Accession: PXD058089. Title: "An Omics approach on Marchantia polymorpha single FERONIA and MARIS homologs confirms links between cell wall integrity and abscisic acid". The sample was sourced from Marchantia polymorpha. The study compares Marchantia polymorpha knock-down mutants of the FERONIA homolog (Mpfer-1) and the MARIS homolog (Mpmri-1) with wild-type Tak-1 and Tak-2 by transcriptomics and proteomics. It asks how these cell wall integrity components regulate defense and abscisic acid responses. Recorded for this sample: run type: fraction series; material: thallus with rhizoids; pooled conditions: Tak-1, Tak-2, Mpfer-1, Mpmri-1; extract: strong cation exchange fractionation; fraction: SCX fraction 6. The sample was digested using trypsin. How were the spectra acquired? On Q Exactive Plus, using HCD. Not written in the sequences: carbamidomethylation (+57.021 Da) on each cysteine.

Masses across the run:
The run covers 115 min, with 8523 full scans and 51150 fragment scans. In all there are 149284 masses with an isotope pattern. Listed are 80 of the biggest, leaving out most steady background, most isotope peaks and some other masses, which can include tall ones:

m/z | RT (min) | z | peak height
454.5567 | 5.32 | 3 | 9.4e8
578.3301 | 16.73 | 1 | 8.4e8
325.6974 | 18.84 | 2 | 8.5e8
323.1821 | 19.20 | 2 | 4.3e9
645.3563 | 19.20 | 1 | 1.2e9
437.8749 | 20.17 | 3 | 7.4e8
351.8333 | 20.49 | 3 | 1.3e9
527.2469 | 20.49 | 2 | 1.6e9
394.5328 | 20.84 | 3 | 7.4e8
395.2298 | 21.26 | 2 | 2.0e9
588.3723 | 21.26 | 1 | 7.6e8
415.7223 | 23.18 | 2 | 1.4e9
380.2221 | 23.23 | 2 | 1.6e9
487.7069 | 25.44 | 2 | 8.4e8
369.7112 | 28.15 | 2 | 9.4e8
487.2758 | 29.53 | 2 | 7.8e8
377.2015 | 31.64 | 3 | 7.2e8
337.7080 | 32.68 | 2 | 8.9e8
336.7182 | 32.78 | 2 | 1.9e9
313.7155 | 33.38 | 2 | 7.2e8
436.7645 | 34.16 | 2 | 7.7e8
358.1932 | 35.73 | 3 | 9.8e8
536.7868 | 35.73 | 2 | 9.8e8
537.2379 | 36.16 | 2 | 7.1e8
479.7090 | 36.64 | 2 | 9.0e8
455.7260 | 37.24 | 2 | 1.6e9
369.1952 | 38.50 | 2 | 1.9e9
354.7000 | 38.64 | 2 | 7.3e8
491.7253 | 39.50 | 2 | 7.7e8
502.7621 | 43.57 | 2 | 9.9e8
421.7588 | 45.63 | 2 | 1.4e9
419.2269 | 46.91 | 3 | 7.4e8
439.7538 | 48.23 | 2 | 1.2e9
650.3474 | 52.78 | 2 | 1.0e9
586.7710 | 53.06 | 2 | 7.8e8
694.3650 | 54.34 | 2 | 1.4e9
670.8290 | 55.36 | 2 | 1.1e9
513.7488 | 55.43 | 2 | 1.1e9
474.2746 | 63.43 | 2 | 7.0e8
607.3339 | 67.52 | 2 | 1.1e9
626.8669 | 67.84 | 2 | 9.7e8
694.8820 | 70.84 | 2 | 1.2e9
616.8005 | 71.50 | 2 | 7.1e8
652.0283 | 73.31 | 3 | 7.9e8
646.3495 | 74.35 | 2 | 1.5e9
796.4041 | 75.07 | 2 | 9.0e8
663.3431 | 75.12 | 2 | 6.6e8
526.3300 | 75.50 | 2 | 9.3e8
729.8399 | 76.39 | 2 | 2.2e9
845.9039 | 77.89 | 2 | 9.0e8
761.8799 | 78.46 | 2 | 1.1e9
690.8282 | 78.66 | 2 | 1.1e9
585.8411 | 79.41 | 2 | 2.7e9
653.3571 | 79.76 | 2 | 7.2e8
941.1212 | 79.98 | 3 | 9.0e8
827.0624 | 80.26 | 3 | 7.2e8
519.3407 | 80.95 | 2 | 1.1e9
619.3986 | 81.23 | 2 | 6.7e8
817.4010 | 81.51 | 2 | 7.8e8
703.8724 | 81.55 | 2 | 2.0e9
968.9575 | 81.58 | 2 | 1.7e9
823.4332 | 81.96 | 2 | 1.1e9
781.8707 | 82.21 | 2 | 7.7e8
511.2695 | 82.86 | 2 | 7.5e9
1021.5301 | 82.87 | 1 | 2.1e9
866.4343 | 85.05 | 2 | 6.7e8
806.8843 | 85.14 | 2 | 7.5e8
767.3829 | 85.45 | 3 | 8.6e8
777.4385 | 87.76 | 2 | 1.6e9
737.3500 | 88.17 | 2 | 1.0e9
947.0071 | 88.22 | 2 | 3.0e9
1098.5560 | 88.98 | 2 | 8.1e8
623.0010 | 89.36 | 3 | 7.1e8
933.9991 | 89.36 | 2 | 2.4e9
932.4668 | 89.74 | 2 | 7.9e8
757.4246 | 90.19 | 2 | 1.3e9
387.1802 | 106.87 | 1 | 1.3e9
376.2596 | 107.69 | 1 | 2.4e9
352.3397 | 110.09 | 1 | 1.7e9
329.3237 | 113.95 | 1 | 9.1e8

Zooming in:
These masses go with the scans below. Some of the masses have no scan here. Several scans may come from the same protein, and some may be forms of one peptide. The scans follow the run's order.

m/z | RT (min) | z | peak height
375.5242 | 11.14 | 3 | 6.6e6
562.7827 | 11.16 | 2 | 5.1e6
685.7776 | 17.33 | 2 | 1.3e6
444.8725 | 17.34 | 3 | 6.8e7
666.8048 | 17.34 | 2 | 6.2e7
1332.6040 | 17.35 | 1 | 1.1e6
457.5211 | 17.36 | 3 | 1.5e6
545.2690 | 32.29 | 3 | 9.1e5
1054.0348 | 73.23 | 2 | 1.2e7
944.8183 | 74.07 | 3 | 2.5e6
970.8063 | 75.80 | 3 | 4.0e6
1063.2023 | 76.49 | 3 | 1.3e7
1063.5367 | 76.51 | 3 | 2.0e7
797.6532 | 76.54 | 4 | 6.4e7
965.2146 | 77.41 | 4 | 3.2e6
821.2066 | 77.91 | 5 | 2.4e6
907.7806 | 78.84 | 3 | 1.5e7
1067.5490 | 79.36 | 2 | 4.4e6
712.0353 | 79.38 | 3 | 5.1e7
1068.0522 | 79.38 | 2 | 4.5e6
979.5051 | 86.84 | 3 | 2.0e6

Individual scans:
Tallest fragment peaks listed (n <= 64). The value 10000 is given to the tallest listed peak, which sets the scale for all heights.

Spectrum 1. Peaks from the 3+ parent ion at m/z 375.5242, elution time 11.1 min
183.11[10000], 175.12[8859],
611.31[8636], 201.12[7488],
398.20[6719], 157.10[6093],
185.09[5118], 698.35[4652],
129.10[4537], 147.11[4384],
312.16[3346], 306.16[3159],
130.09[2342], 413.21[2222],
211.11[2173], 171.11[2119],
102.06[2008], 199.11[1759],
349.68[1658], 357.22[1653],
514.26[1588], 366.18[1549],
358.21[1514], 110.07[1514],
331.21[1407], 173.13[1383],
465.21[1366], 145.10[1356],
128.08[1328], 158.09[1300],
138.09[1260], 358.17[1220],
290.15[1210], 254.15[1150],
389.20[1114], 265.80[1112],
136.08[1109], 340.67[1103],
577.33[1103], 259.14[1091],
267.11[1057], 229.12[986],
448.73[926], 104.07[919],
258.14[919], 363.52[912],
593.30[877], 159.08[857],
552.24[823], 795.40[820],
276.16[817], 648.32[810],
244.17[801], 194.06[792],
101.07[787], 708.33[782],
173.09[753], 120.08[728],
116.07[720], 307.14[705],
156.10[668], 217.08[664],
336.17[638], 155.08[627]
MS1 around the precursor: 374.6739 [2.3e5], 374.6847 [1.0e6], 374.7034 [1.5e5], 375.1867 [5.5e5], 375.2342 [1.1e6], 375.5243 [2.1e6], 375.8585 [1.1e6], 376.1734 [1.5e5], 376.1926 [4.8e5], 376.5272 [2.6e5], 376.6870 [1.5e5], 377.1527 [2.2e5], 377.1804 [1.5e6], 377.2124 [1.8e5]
Peak annotations:
- y1 +K, 147.11
- y2 +E, 276.16
- y3 +H, 413.21
- y4 +T, 514.26
- y5++ +P, 306.16
- y6 +S, 698.35
- y6++, 349.68
- y7 +P, 795.40
- y7++, 398.20
- y7+++, 265.80
- y8++ +T, 448.73
- b2 +EV, 229.12
- y1-H2O, 129.10
- y1-NH3, 130.09
- y2-H2O, 258.14
- y6-H2O++, 340.67
- y7-H2O++, 389.20
- b2-H2O, 211.11
- b3-H2O, 312.16
- a1, 102.06
- a2, 201.12
- internal PS-CO, 157.10
- internal TP-CO, 171.11
- internal PS, 185.09
- internal TP, 199.11
- internal HE, 267.11
- internal PTH, 336.17
- internal PTHE, 465.21
- imm(H), 110.07
Rank 1: EVTPSPTHEK, probability 0.99
From: Uncharacterized protein (MARPO_0081s0068, A0A2R6WKH0)

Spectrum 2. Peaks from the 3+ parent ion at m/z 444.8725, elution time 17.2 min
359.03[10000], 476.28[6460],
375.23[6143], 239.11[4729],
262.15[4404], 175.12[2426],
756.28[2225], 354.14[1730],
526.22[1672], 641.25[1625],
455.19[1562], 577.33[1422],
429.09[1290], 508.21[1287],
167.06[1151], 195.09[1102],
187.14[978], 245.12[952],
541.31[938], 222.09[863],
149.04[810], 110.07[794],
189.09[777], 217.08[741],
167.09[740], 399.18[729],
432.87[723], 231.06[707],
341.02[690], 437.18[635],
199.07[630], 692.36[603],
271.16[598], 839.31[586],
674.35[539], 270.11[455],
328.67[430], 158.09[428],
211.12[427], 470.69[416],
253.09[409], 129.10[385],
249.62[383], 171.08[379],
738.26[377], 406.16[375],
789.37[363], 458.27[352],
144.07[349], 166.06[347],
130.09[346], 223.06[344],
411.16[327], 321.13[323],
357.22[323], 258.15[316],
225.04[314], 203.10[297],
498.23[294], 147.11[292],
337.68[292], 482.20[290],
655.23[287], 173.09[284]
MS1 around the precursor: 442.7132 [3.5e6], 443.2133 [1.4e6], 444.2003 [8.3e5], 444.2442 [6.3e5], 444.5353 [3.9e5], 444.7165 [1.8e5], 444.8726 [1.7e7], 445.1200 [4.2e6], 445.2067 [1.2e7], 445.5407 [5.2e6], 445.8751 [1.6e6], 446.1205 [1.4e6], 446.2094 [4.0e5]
Peak annotations:
- y1 +R, 175.12
- y2 +S, 262.15
- y3 +L, 375.23
- y4 +T, 476.28
- y5 +T, 577.33
- y6 +D, 692.36
- b2 +TH, 239.11
- b3 +D, 354.14
- b4 +T, 455.19
- b5 +A, 526.22
- b6 +D, 641.25
- b6++, 321.13
- b7 +D, 756.28
- y1-NH3, 158.09
- y2-NH3, 245.12
- y3-H2O, 357.22
- y4-H2O, 458.27
- y6-H2O, 674.35
- y6-H2O++, 337.68
- y7-H2O, 789.37
- b4-H2O, 437.18
- b5-H2O, 508.21
- b7-H2O, 738.26
- b8-H2O, 839.31
- b9-H2O++, 470.69
- a2, 211.12
- a5, 498.23
- internal TA, 173.09
- internal DT-CO, 189.09
- internal DT-H2O, 199.07
- internal TT, 203.10
- internal DT, 217.08
- internal DD, 231.06
- internal HD, 253.09
- imm(H), 110.07
Rank 1: THDTADDTTLSR, probability 0.99
From: Uncharacterized protein (MARPO_0081s0068, A0A2R6WKH0)

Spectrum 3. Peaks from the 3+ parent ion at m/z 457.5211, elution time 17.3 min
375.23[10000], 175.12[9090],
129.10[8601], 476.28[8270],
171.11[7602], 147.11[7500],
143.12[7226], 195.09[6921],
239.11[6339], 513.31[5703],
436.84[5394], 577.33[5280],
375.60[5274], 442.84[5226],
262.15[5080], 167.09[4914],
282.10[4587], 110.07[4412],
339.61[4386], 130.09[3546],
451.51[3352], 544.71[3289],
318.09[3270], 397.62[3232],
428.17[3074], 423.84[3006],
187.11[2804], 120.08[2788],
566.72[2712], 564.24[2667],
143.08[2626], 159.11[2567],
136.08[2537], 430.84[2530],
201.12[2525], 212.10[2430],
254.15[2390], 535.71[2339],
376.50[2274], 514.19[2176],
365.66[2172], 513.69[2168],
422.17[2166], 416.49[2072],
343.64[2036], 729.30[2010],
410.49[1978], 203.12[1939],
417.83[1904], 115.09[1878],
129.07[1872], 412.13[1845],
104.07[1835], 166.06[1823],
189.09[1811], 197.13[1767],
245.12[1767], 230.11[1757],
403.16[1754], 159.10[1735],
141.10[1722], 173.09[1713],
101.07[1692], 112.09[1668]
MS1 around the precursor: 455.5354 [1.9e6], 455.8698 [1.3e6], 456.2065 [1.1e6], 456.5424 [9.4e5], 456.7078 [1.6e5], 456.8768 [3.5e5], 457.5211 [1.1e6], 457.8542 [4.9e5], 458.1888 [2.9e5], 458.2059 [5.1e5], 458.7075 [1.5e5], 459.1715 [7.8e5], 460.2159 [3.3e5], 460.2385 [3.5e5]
Compared with scan 2, this peptide measures about 37.95 Da heavier. Shared peaks include scan 2's b2, y1, y2, y3, y4 and y5.
Peak annotations:
- y1 +R, 175.12
- y2 +S, 262.15
- y3 +L, 375.23
- y4 +T, 476.28
- y5 +T, 577.33
- y6++ +D(+37.95), 365.66
- y10++, 566.72
- y11+++ +H, 423.84
- b2 +TH, 239.11
- b7++, 397.62
- y2-NH3, 245.12
- prec-H2O+++, 451.51
- imm(H), 110.07
- imm(R-NH3), 112.09
Rank 1: THDTADDTTLSR, carrying a calcium ion in place of two protons (+37.947 Da) at an undetermined site, probability 0.90
From: Uncharacterized protein (MARPO_0081s0068, A0A2R6WKH0)

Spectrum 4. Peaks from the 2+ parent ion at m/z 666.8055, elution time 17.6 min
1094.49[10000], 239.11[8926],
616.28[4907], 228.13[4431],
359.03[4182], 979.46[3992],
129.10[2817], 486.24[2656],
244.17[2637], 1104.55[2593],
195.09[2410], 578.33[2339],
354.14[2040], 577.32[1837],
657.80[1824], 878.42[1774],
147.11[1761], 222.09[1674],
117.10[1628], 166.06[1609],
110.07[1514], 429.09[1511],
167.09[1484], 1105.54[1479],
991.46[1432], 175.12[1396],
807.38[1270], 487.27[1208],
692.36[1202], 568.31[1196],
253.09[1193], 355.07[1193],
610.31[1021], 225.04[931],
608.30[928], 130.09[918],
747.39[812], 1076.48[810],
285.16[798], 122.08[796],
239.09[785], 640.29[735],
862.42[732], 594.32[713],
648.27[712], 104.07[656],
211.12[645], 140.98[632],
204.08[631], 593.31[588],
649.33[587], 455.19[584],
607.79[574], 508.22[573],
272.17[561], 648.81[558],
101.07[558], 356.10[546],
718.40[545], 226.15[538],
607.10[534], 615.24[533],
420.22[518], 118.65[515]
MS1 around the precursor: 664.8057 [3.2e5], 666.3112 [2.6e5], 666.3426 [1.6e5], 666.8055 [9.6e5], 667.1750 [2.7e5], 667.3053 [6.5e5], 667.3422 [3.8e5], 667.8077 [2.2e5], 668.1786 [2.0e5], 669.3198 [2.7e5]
The same neutral mass as scan 2, at another charge and at about the same time. The peaks in common include that scan's b2, b3, b4, y1, y5 and y6.
Peak annotations:
- y1 +R, 175.12
- y5, 577.32
- y6 +D, 692.36
- y7 +D, 807.38
- y8 +A, 878.42
- y9 +T, 979.46
- y10 +D, 1094.49
- y11++ +H, 616.28
- b2 +TH, 239.11
- b3 +D, 354.14
- b4 +T, 455.19
- y10-H2O, 1076.48
- a2, 211.12
- prec-H2O++, 657.80
- internal HD, 253.09
- imm(H), 110.07
Rank 1: THDTADDTTLSR, probability 0.99
From: Uncharacterized protein (MARPO_0081s0068, A0A2R6WKH0)

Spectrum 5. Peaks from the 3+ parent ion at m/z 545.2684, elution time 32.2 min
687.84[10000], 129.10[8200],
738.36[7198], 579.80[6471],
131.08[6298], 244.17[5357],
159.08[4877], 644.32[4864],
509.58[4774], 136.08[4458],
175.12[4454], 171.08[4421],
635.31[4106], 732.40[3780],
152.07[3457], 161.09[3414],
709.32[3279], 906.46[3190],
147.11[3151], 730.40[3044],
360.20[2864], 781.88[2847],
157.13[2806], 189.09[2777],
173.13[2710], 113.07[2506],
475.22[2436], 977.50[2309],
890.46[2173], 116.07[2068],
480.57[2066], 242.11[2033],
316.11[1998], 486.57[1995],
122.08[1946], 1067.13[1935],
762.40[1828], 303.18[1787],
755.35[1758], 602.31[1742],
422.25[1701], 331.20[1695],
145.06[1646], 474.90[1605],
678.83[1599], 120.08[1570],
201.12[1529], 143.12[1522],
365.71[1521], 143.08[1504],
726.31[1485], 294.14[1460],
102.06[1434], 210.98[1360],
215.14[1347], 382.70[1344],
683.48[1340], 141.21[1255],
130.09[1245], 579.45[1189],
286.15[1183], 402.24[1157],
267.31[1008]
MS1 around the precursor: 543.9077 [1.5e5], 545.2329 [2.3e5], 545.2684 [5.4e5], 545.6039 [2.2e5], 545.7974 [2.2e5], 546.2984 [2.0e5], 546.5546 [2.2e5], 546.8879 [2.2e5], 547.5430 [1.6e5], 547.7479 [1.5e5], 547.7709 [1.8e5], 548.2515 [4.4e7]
Peak annotations:
- y1 +K, 147.11
- y2 +P, 244.17
- y3 +S, 331.20
- y4 +A, 402.24
- y6 +AE, 602.31
- y7 +K, 730.40
- y7++, 365.71
- y8++ +I, 422.25
- y11++ +GEE, 579.80
- y12++ +E, 644.32
- y13++ +S, 687.84
- y14++ +T, 738.36
- y15++ +S, 781.88
- b2 +AS, 159.08
- y1-H2O, 129.10
- y1-NH3, 130.09
- y12-H2O++, 635.31
- y13-H2O++, 678.83
- b3-H2O, 242.11
- a2, 131.08
- internal ST-CO, 161.09
- internal ST-H2O, 171.08
- internal ST, 189.09
- internal EGE, 316.11
- imm(E), 102.06
Rank 1: ASTSEGEEIKAEASPK, probability 0.99
From: Uncharacterized protein (MARPO_0081s0068, A0A2R6WKH0)

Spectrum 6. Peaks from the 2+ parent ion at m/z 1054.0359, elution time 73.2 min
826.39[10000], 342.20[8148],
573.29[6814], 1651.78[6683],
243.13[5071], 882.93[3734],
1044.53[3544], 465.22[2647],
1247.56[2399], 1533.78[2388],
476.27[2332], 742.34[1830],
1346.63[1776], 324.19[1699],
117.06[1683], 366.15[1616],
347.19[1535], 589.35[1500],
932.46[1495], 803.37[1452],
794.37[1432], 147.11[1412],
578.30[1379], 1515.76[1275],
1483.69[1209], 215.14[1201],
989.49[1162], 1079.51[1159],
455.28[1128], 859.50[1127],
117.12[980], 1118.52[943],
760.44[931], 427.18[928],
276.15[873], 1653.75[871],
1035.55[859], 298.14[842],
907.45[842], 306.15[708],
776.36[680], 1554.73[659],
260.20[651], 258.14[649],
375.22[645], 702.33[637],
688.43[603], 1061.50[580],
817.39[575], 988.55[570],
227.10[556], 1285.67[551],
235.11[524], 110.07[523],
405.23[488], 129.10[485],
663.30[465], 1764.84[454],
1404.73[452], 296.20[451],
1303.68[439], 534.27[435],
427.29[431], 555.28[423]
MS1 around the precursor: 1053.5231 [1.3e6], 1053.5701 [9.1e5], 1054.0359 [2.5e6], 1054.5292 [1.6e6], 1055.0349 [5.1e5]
Peak annotations:
- y1 +K, 147.11
- y2 +E, 276.15
- y3 +A, 347.19
- y5 +PE, 573.29
- y6 +E, 702.33
- y7 +T, 803.37
- y9 +SV, 989.49
- y10 +E, 1118.52
- y11 +E, 1247.56
- y12 +V, 1346.63
- y13 +H, 1483.69
- y13++, 742.34
- y14 +A, 1554.73
- y15 +P, 1651.78
- y15++, 826.39
- y16++ +L, 882.93
- y17++ +V, 932.46
- b2 +EI, 243.13
- b3 +V, 342.20
- b4 +L, 455.28
- b7 +PAH, 760.44
- b8 +V, 859.50
- b9 +E, 988.55
- b12 +ESV, 1303.68
- b13 +T, 1404.73
- b14 +E, 1533.78
- y1-H2O, 129.10
- y2-H2O, 258.14
- y5-H2O, 555.28
- y15-H2O++, 817.39
- b3-H2O, 324.19
- b12-H2O, 1285.67
- b14-H2O, 1515.76
- a2, 215.14
- a4, 427.29
- prec-H2O++, 1044.53
- internal EP, 227.10
- internal PEA, 298.14
- internal PAH, 306.15
- internal PAHV, 405.23
- internal EPEA, 427.18
- internal PAHVE, 534.27
- imm(H), 110.07
Rank 1: EIVLPAHVEESVTEPEAEK via the M+1 peak, probability 0.99
From: Uncharacterized protein (MARPO_0081s0068, A0A2R6WKH0)

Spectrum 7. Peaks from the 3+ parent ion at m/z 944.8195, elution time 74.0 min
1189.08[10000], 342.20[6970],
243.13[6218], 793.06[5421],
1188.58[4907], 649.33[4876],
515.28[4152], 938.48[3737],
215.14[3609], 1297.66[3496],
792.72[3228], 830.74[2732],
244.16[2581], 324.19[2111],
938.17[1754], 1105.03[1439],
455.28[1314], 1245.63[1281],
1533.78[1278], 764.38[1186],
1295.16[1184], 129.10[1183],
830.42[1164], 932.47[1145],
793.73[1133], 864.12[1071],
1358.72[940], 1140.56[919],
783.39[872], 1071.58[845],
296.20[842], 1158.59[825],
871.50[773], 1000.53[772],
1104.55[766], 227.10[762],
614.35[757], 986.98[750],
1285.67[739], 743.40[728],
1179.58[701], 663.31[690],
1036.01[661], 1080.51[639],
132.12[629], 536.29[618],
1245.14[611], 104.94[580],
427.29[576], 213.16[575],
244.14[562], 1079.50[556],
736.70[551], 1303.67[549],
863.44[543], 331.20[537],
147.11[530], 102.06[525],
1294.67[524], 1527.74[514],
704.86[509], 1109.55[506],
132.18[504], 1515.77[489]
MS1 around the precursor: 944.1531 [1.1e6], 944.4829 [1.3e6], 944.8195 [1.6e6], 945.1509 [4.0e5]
Peak annotations:
- y1 +K, 147.11
- y2 +P, 244.16
- y3 +S, 331.20
- y5 +PS, 515.28
- y6 +V, 614.35
- y7 +E, 743.40
- y8 +K, 871.50
- y9 +E, 1000.53
- y10 +A, 1071.58
- y10++, 536.29
- y12 +PE, 1297.66
- y12++, 649.33
- y14 +TE, 1527.74
- y14++, 764.38
- y19++, 1036.01
- y20++ +H, 1104.55
- y22++ +PA, 1188.58
- y23++ +L, 1245.14
- y23+++, 830.42
- y24++ +V, 1294.67
- y24+++, 863.44
- b2 +EI, 243.13
- b3 +V, 342.20
- b4 +L, 455.28
- b12, 1303.67
- b14 +TE, 1533.78
- b21++, 1158.59
- y1-H2O, 129.10
- y13-H2O++, 704.86
- y22-H2O++, 1179.58
- b3-H2O, 324.19
- b12-H2O, 1285.67
- b14-H2O, 1515.77
- a1, 102.06
- a2, 215.14
- a4, 427.29
- prec-NH3+++, 938.48
- internal IV, 213.16
- internal EP, 227.10
- internal PAHVEE, 663.31
- y22++ iso1, 1189.08
- y23++ iso1, 1245.63
- y24++ iso1, 1295.16
Rank 1: EIVLPAHVEESVTEPEAEKEVPSSPK via the M+2 peak, probability 0.99
From: Uncharacterized protein (MARPO_0081s0068, A0A2R6WKH0)

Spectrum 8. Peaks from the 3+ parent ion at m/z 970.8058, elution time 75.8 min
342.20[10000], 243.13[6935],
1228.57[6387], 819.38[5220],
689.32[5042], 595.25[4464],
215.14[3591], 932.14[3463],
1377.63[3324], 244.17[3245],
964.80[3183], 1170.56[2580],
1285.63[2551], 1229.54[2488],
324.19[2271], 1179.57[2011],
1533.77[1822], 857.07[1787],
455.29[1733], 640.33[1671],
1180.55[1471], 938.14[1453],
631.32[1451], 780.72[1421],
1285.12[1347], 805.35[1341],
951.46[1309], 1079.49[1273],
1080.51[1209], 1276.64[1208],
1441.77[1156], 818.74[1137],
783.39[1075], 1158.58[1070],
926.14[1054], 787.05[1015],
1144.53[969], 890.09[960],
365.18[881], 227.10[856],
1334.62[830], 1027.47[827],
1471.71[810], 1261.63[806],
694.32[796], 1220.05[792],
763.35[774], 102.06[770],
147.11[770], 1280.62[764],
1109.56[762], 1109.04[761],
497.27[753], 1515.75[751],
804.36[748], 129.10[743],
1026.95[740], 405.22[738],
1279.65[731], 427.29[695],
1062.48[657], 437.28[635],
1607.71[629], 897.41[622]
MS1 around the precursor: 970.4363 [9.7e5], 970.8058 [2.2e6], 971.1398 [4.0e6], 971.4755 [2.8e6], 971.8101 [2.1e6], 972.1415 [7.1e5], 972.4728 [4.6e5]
Peak annotations:
- y1 +K, 147.11
- y2 +P, 244.17
- y5 +PSS(+79.97), 595.25
- y6 +V, 694.32
- y8 +KE, 951.46
- y9 +E, 1080.51
- y12 +PEA, 1377.63
- y12++, 689.32
- y14 +TE, 1607.71
- y14++, 804.36
- y16++ +SV, 897.41
- y20++, 1144.53
- y22++ +PA, 1228.57
- y23++ +L, 1285.12
- y23+++, 857.07
- y24++ +V, 1334.62
- y24+++, 890.09
- b2 +EI, 243.13
- b3 +V, 342.20
- b4 +L, 455.29
- b14, 1533.77
- b20++, 1109.04
- b21++ +V, 1158.58
- y1-H2O, 129.10
- y5-H3PO4, 497.27
- y7-H2O, 805.35
- y9-H2O, 1062.48
- y12-H3PO4, 1279.65
- y12-H3PO4++, 640.33
- y22-H3PO4++, 1179.57
- y22-NH3++, 1220.05
- y24-H3PO4++, 1285.63
- b3-H2O, 324.19
- b4-H2O, 437.28
- b14-H2O, 1515.75
- a1, 102.06
- a2, 215.14
- a4, 427.29
- prec-H3PO4+++, 938.14
- prec-H2O+++, 964.80
- internal EP, 227.10
- internal PAHV, 405.22
Rank 1: EIVLPAHVEESVTEPEAEKEVPSS(+79.97)PK, probability 0.85; else EIVLPAHVEESVTEPEAEKEVPS(+79.97)SPK, probability 0.15
From: Uncharacterized protein (MARPO_0081s0068, A0A2R6WKH0)

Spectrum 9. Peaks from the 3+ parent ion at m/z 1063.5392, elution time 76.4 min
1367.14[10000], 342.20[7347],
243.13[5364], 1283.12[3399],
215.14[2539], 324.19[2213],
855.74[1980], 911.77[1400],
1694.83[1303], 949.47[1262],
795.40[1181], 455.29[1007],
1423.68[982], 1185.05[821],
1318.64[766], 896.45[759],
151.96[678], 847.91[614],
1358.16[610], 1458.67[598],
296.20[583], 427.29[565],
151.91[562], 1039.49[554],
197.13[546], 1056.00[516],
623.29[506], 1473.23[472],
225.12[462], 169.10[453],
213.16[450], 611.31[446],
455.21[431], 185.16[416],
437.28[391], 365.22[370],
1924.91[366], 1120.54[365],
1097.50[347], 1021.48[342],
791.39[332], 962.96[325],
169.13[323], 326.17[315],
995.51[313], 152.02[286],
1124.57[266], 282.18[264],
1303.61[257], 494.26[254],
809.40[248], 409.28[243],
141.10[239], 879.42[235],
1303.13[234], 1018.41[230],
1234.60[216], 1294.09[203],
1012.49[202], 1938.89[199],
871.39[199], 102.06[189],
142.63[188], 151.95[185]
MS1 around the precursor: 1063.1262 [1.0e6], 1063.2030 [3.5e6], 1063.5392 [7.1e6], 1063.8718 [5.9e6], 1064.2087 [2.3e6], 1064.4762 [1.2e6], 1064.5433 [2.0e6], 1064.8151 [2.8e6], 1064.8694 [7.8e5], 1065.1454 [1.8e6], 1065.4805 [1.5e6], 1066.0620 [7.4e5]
Peak annotations:
- y5, 611.31
- y7 +PS, 795.40
- y8 +T, 896.45
- y9 +V, 995.51
- y10 +E, 1124.57
- y15, 1694.83
- y15++, 847.91
- y17 +TE, 1924.91
- y17++, 962.96
- y18++ +V, 1012.49
- y19++ +S, 1056.00
- y20++ +E, 1120.54
- y21++ +E, 1185.05
- y22++ +V, 1234.60
- y23++ +P, 1283.12
- y24++ +A, 1318.64
- y25++ +P, 1367.14
- y26++ +L, 1423.68
- y26+++, 949.47
- y27++ +V, 1473.23
- b2 +EI, 243.13
- b3 +V, 342.20
- b4 +L, 455.29
- y8-NH3, 879.42
- y25-H2O++, 1358.16
- b2-H2O, 225.12
- b3-H2O, 324.19
- b4-H2O, 437.28
- a1, 102.06
- a2, 215.14
- a4, 427.29
- internal PA-CO, 141.10
- internal PA, 169.10
- internal PV-CO, 169.13
- internal IV-CO, 185.16
- internal PV, 197.13
- internal IV, 213.16
- internal LPA, 282.18
- internal PVE, 326.17
- internal PAPV, 365.22
- internal PVEE, 455.21
- internal PAPVE, 494.26
Rank 1: EIVLPAPVEESVTEPESEKEVTPSPTHEK via the M+1 peak, probability 0.99
From: Uncharacterized protein (MARPO_0081s0068, A0A2R6WKH0)

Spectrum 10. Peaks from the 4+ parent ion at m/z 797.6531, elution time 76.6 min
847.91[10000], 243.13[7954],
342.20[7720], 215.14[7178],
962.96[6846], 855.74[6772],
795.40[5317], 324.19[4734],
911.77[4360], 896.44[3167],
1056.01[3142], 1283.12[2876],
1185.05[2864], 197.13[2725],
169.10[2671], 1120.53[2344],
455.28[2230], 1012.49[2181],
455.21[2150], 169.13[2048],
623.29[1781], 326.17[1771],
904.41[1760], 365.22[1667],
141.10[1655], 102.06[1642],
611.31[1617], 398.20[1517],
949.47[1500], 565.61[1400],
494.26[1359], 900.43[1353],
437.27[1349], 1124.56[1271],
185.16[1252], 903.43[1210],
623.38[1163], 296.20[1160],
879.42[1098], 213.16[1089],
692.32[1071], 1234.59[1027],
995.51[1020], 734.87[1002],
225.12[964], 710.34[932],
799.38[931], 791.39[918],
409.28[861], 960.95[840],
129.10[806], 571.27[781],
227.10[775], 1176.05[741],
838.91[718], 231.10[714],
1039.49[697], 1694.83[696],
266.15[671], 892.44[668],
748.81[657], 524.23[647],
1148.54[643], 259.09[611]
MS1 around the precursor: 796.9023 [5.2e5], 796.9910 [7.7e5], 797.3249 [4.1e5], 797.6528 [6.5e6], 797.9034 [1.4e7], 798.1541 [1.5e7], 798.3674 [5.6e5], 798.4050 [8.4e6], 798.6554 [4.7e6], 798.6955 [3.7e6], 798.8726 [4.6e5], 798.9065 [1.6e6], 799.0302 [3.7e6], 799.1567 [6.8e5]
Peak annotations:
- y5, 611.31
- y7 +PS, 795.40
- y7++, 398.20
- y8 +T, 896.44
- y9 +V, 995.51
- y10 +E, 1124.56
- y13++ +SEK, 734.87
- y14++ +E, 799.38
- y15 +P, 1694.83
- y15++, 847.91
- y15+++, 565.61
- y17++ +TE, 962.96
- y18++ +V, 1012.49
- y19++ +S, 1056.01
- y20++ +E, 1120.53
- y21++ +E, 1185.05
- y22++ +V, 1234.59
- y23++ +P, 1283.12
- y23+++, 855.74
- y24+++ +A, 879.42
- y25+++ +P, 911.77
- y26+++ +L, 949.47
- b2 +EI, 243.13
- b3 +V, 342.20
- b4 +L, 455.28
- b6 +PA, 623.38
- y1-H2O, 129.10
- y15-H2O++, 838.91
- y16-H2O++, 903.43
- y21-H2O++, 1176.05
- b2-H2O, 225.12
- b3-H2O, 324.19
- b4-H2O, 437.27
- a1, 102.06
- a2, 215.14
- internal PA-CO, 141.10
- internal PA, 169.10
- internal PV-CO, 169.13
- internal IV-CO, 185.16
- internal PV, 197.13
- internal IV, 213.16
- internal EP, 227.10
- internal TE, 231.10
- internal EE, 259.09
- internal PAP, 266.15
- internal PVE, 326.17
- internal PAPV, 365.22
- internal PVEE, 455.21
- internal PAPVE, 494.26
- internal PESEK, 571.27
Rank 1: EIVLPAPVEESVTEPESEKEVTPSPTHEK, probability 0.99
From: Uncharacterized protein (MARPO_0081s0068, A0A2R6WKH0)

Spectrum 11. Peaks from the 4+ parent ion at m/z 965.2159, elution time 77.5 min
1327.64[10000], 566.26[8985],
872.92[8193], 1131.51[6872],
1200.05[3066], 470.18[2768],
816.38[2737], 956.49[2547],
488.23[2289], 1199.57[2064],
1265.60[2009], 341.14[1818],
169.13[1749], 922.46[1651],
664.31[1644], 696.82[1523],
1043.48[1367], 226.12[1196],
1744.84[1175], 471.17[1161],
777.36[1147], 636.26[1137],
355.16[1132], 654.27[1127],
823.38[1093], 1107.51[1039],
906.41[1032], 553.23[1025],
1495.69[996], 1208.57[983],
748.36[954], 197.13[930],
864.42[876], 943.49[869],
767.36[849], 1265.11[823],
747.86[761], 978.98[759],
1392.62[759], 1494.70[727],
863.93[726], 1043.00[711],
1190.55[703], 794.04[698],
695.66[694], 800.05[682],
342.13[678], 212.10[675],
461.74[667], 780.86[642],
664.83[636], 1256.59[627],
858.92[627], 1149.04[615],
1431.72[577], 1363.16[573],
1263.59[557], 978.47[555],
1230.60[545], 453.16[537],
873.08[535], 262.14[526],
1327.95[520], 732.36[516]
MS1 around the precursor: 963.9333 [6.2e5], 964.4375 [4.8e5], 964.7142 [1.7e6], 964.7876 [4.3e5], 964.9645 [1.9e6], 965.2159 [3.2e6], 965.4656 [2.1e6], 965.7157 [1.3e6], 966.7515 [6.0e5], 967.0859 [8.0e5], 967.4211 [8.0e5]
Peak annotations:
- y2 +DK, 262.14
- y4 +PE, 488.23
- y7 +TST, 777.36
- y8 +E, 906.41
- y10 +PQ, 1131.51
- y10++, 566.26
- y11 +V, 1230.60
- y12 +P, 1327.64
- y12++, 664.31
- b8, 922.46
- b8++, 461.74
- b11 +PED, 1263.59
- b12 +E, 1392.62
- b12++, 696.82
- b14++ +PA, 780.86
- b15++ +A, 816.38
- b16 +I, 1744.84
- b16++, 872.92
- b18++ +PN, 978.47
- b19++ +E, 1043.00
- b19+++, 695.66
- b20++ +E, 1107.51
- b22++ +TT, 1208.57
- b23++ +L, 1265.11
- b25++ +PV, 1363.16
- b16-H2O++, 863.93
- b16-NH3++, 864.42
- b21-H2O++, 1149.04
- b22-H2O++, 1199.57
- b22-NH3++, 1200.05
- b23-NH3++, 1256.59
- internal PV-CO, 169.13
- internal PV, 197.13
- internal PN, 212.10
- internal PQ, 226.12
- internal PNE, 341.14
- internal PED, 342.13
- internal PQE, 355.16
- internal PEDE, 471.17
- b18++ iso1, 978.98
- b23++ iso1, 1265.60
Rank 1: HDKETTPLPEDEPAAIPNEETTLPVPQETSTPEDK via the M+2 peak, probability 0.99
From: Uncharacterized protein (MARPO_0081s0068, A0A2R6WKH0)

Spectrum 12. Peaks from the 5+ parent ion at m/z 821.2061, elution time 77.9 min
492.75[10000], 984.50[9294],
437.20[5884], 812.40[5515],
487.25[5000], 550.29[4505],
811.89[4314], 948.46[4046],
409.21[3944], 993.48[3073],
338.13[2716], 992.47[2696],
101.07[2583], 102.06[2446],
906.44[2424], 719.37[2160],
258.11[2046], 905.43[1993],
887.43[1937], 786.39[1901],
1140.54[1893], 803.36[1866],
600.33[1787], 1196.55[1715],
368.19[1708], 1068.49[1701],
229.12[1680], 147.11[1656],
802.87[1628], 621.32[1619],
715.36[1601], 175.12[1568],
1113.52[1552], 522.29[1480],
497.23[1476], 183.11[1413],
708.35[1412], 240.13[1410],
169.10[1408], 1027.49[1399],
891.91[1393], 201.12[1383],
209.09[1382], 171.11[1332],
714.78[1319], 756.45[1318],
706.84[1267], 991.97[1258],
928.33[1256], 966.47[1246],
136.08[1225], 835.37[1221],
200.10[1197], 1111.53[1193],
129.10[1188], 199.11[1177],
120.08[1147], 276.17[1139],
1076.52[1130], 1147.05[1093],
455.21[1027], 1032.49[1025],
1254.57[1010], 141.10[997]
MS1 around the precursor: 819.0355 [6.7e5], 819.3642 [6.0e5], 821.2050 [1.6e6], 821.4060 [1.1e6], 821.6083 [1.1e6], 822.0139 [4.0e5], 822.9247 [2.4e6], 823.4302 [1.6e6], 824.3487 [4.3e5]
Peak annotations:
- y1 +K, 147.11
- y4 +PQD, 487.25
- y5 +L, 600.33
- y6 +D, 715.36
- y7 +A, 786.39
- y8 +T, 887.43
- y9 +P, 984.50
- y9++, 492.75
- y10 +E, 1113.52
- y28+++, 1027.49
- b4, 455.21
- b21++, 1140.54
- y1-H2O, 129.10
- y9-H2O, 966.47
- b2-H2O, 209.09
- b3-H2O, 338.13
- b4-H2O, 437.20
- b5-H2O, 550.29
- b7-H2O, 708.35
- a1, 102.06
- a2, 199.11
- internal PA-CO, 141.10
- internal PA, 169.10
- internal TV-H2O, 183.11
- internal AQ, 200.10
- internal TV, 201.12
- internal EV, 229.12
- internal PAA, 240.13
- internal QE, 258.11
- internal PAAQ, 368.19
- internal PAAQE, 497.23
- imm(Q), 101.07
Rank 1: EPEVIASPPTPAEHHDEKDTVDILPAAQEPTADLPQDK via the M+1 peak, probability 0.90
From: Uncharacterized protein (MARPO_0081s0068, A0A2R6WKH0)

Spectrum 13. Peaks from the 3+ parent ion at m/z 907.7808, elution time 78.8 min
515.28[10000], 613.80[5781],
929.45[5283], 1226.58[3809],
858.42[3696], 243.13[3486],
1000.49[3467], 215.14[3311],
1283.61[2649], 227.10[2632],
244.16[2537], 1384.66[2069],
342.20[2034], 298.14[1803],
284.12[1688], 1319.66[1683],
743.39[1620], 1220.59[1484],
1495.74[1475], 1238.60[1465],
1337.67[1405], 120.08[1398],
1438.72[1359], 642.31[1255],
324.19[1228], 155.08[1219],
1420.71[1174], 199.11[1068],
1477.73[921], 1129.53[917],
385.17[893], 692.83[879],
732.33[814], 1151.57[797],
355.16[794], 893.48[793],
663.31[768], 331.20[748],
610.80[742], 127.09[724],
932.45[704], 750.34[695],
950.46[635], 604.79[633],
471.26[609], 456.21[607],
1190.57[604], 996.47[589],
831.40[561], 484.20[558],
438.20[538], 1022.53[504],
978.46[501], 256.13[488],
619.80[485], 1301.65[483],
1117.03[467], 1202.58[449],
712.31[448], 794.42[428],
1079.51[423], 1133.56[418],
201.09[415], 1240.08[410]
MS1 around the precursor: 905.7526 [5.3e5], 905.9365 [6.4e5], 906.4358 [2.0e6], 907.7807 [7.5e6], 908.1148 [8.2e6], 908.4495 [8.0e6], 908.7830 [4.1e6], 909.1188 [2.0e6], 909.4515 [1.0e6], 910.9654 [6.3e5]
Peak annotations:
- y2 +PK, 244.16
- y3 +S, 331.20
- y5 +PS, 515.28
- y7 +EV, 743.39
- y8 +D, 858.42
- y9 +A, 929.45
- y10 +A, 1000.49
- y11 +E, 1129.53
- y12 +P, 1226.58
- y12++, 613.80
- y13 +G, 1283.61
- y13++, 642.31
- y14 +T, 1384.66
- y14++, 692.83
- y22++, 1117.03
- y23++ +F, 1190.57
- b2 +EI, 243.13
- b3 +V, 342.20
- b7, 794.42
- b8 +V, 893.48
- b9 +E, 1022.53
- b10 +E, 1151.57
- b11 +S, 1238.60
- b11++, 619.80
- b12 +V, 1337.67
- b13 +T, 1438.72
- b14 +G, 1495.74
- b18++, 932.45
- y12-H2O++, 604.79
- b3-H2O, 324.19
- b4-H2O, 471.26
- b10-H2O, 1133.56
- b11-H2O, 1220.59
- b11-H2O++, 610.80
- b12-H2O, 1319.66
- b13-H2O, 1420.71
- b14-H2O, 1477.73
- a2, 215.14
- internal GP-CO, 127.09
- internal GP, 155.08
- internal PE-CO, 199.11
- internal EA, 201.09
- internal PE, 227.10
- internal TGP, 256.13
- internal GPE, 284.12
- internal PEA, 298.14
- internal GPEA, 355.16
- internal TGPE, 385.17
- internal PEAAD, 484.20
- internal PAHVEE, 663.31
- imm(F), 120.08
Rank 1: EIVFPAHVEESVTGPEAADEVPSSPK, probability 0.99
From: Uncharacterized protein (MARPO_0081s0068, A0A2R6WKH0)

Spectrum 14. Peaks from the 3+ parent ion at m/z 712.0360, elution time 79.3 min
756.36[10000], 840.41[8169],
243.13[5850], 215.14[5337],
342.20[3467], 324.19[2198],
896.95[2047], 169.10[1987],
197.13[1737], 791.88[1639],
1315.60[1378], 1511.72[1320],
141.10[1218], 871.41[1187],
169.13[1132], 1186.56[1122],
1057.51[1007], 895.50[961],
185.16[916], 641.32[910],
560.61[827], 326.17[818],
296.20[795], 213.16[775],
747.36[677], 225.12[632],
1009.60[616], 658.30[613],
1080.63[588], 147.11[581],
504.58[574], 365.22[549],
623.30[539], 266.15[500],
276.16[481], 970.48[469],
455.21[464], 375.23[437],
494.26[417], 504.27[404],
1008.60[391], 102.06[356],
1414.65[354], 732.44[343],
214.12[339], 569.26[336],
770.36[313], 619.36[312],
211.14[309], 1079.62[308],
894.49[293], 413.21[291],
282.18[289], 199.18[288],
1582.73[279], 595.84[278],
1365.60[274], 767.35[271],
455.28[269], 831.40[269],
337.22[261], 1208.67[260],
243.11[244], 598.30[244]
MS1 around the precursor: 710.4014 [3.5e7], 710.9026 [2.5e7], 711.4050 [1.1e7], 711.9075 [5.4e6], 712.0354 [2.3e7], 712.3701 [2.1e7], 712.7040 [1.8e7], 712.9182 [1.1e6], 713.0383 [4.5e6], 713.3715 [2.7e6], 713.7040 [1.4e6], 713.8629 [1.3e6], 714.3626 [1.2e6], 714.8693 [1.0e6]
Peak annotations:
- y1 +K, 147.11
- y2 +E, 276.16
- y3 +V, 375.23
- y4 +E, 504.27
- y5 +H, 641.32
- y6 +E, 770.36
- y7 +T, 871.41
- y8 +V, 970.48
- y9 +S, 1057.51
- y10 +E, 1186.56
- y11 +E, 1315.60
- y11++, 658.30
- y13 +PV, 1511.72
- y13++, 756.36
- y14++ +A, 791.88
- y15++ +P, 840.41
- y16++ +L, 896.95
- y16+++, 598.30
- b2 +EI, 243.13
- b3 +V, 342.20
- b4 +L, 455.28
- y13-H2O++, 747.36
- y15-H2O++, 831.40
- b2-H2O, 225.12
- b3-H2O, 324.19
- a1, 102.06
- a2, 215.14
- internal PA-CO, 141.10
- internal PA, 169.10
- internal PV-CO, 169.13
- internal IV-CO, 185.16
- internal PV, 197.13
- internal LP, 211.14
- internal IV, 213.16
- internal PAP, 266.15
- internal LPA, 282.18
- internal PVE, 326.17
- internal PAPV, 365.22
- internal PVEE, 455.21
- internal PAPVE, 494.26
- internal PAPVEE, 623.30
Rank 1: EIVLPAPVEESVTEHEVEK, probability 0.99
From: Uncharacterized protein (MARPO_0081s0068, A0A2R6WKH0)

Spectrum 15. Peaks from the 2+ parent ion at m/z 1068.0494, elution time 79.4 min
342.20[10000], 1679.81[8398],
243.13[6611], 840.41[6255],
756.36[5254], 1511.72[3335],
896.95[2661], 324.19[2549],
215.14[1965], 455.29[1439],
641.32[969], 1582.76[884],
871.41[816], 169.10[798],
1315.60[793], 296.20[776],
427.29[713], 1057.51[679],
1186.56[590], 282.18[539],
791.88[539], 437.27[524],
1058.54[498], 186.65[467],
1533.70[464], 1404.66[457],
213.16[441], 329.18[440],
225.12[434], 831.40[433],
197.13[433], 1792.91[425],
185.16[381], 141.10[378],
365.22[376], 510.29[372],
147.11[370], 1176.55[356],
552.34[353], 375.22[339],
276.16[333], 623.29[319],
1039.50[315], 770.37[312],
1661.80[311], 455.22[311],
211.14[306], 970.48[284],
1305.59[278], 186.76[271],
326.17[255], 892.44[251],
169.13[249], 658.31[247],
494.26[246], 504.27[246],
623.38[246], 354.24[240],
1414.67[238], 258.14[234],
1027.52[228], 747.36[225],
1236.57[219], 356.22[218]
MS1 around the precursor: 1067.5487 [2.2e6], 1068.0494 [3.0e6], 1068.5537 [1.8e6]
Peak annotations:
- y1 +K, 147.11
- y2 +E, 276.16
- y3 +V, 375.22
- y4 +E, 504.27
- y5 +H, 641.32
- y6 +E, 770.37
- y7 +T, 871.41
- y8 +V, 970.48
- y9 +S, 1057.51
- y10 +E, 1186.56
- y11 +E, 1315.60
- y11++, 658.31
- y12 +V, 1414.67
- y13 +P, 1511.72
- y13++, 756.36
- y14 +A, 1582.76
- y14++, 791.88
- y15 +P, 1679.81
- y15++, 840.41
- y16++ +L, 896.95
- b2 +EI, 243.13
- b3 +V, 342.20
- b4 +L, 455.29
- b5 +P, 552.34
- b6 +A, 623.38
- y2-H2O, 258.14
- y9-H2O, 1039.50
- y13-H2O++, 747.36
- y15-H2O, 1661.80
- y15-H2O++, 831.40
- b2-H2O, 225.12
- b3-H2O, 324.19
- b4-H2O, 437.27
- a2, 215.14
- a4, 427.29
- prec-H2O++, 1058.54
- internal PA-CO, 141.10
- internal PA, 169.10
- internal PV-CO, 169.13
- internal IV-CO, 185.16
- internal PV, 197.13
- internal LP, 211.14
- internal IV, 213.16
- internal LPA, 282.18
- internal PVE, 326.17
- internal PAPV, 365.22
- internal PVEE, 455.22
- internal PAPVE, 494.26
Rank 1: EIVLPAPVEESVTEHEVEK via the M+1 peak, probability 0.99
From: Uncharacterized protein (MARPO_0081s0068, A0A2R6WKH0)

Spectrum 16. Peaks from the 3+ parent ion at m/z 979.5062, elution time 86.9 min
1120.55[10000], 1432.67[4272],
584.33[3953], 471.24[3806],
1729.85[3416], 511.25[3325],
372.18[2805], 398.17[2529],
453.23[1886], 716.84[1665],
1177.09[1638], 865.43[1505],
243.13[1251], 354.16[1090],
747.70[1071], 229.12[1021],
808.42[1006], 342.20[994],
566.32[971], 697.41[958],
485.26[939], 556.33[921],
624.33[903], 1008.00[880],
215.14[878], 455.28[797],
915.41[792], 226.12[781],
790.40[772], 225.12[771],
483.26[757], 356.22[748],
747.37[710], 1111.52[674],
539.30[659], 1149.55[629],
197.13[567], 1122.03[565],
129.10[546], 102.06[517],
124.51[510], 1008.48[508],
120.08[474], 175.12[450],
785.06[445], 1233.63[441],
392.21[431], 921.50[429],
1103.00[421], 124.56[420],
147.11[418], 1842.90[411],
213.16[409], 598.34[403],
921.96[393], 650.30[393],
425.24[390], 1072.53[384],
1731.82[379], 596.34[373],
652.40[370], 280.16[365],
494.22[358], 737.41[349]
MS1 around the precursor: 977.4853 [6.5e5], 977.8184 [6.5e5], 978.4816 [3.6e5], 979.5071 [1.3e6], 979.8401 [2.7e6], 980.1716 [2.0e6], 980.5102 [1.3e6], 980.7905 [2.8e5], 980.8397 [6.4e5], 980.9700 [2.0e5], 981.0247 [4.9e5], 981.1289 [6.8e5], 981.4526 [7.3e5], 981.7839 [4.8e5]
Peak annotations:
- y1 +K, 147.11
- y4 +ASS, 392.21
- y6 +EE, 650.30
- y10, 1149.55
- y13 +PAD, 1432.67
- y13++, 716.84
- y16 +PSI, 1729.85
- y16++, 865.43
- y17++ +I, 921.96
- y19++ +GD, 1008.00
- y21++ +PQ, 1120.55
- y22++ +L, 1177.09
- y23++ +I, 1233.63
- b2 +EL, 243.13
- b3 +E, 372.18
- b4 +V, 471.24
- b5 +I, 584.33
- b6 +L, 697.41
- y1-H2O, 129.10
- b2-H2O, 225.12
- b3-H2O, 354.16
- b4-H2O, 453.23
- b5-H2O, 566.32
- a1, 102.06
- a2, 215.14
- a5, 556.33
- internal VI, 213.16
- internal PQ, 226.12
- internal EV, 229.12
- internal LEV, 342.20
- internal PQGD, 398.17
- internal LEVI, 455.28
- internal PQGDI, 511.25
Rank 1: ELEVILPQGDIPSIPADEEIKEEASSK, probability 0.99
From: Uncharacterized protein (MARPO_0081s0068, A0A2R6WKH0)

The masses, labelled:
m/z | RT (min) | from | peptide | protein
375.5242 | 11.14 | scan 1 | EVTPSPTHEK | Uncharacterized protein (A0A2R6WKH0)
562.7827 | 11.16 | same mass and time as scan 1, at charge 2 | EVTPSPTHEK | Uncharacterized protein (A0A2R6WKH0)
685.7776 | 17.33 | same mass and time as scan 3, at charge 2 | THDTADDTTLSR plus a calcium ion in place of two protons (+37.947 Da), site not determined | Uncharacterized protein (A0A2R6WKH0)
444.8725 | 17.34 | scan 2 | THDTADDTTLSR | Uncharacterized protein (A0A2R6WKH0)
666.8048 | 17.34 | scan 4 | THDTADDTTLSR | Uncharacterized protein (A0A2R6WKH0)
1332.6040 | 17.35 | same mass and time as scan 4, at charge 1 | THDTADDTTLSR | Uncharacterized protein (A0A2R6WKH0)
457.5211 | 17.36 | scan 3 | THDTADDTTLSR with a calcium ion in place of two protons (+37.947 Da); the site is not settled | Uncharacterized protein (A0A2R6WKH0)
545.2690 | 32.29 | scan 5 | ASTSEGEEIKAEASPK | Uncharacterized protein (A0A2R6WKH0)
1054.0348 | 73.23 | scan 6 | EIVLPAHVEESVTEPEAEK via the M+1 peak | Uncharacterized protein (A0A2R6WKH0)
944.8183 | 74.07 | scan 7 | EIVLPAHVEESVTEPEAEKEVPSSPK via the M+2 peak | Uncharacterized protein (A0A2R6WKH0)
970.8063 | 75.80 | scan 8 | EIVLPAHVEESVTEPEAEKEVPSS(+79.97)PK (site uncertain) | Uncharacterized protein (A0A2R6WKH0)
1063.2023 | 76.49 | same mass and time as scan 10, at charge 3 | EIVLPAPVEESVTEPESEKEVTPSPTHEK | Uncharacterized protein (A0A2R6WKH0)
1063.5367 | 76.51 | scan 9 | EIVLPAPVEESVTEPESEKEVTPSPTHEK via the M+1 peak | Uncharacterized protein (A0A2R6WKH0)
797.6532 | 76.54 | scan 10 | EIVLPAPVEESVTEPESEKEVTPSPTHEK | Uncharacterized protein (A0A2R6WKH0)
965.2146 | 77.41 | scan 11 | HDKETTPLPEDEPAAIPNEETTLPVPQETSTPEDK via the M+2 peak | Uncharacterized protein (A0A2R6WKH0)
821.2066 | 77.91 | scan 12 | EPEVIASPPTPAEHHDEKDTVDILPAAQEPTADLPQDK via the M+1 peak | Uncharacterized protein (A0A2R6WKH0)
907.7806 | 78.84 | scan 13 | EIVFPAHVEESVTGPEAADEVPSSPK | Uncharacterized protein (A0A2R6WKH0)
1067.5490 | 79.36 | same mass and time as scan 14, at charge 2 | EIVLPAPVEESVTEHEVEK | Uncharacterized protein (A0A2R6WKH0)
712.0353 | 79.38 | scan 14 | EIVLPAPVEESVTEHEVEK | Uncharacterized protein (A0A2R6WKH0)
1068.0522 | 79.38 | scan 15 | EIVLPAPVEESVTEHEVEK via the M+1 peak | Uncharacterized protein (A0A2R6WKH0)
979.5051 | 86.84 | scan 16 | ELEVILPQGDIPSIPADEEIKEEASSK | Uncharacterized protein (A0A2R6WKH0)

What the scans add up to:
- Scans 1, 2, 3, 4, 5, 6, 7, 8, 9, 10, 11, 12, 13, 14, 15 and 16: 11 peptides of Uncharacterized protein (MARPO_0081s0068, A0A2R6WKH0). These scans cover residues 3287-3312, 3348-3374, 3539-3573, 3739-3764, 4040-4055, 4187-4217, 4327-4364 and 4925-4953 of its 9934 residues.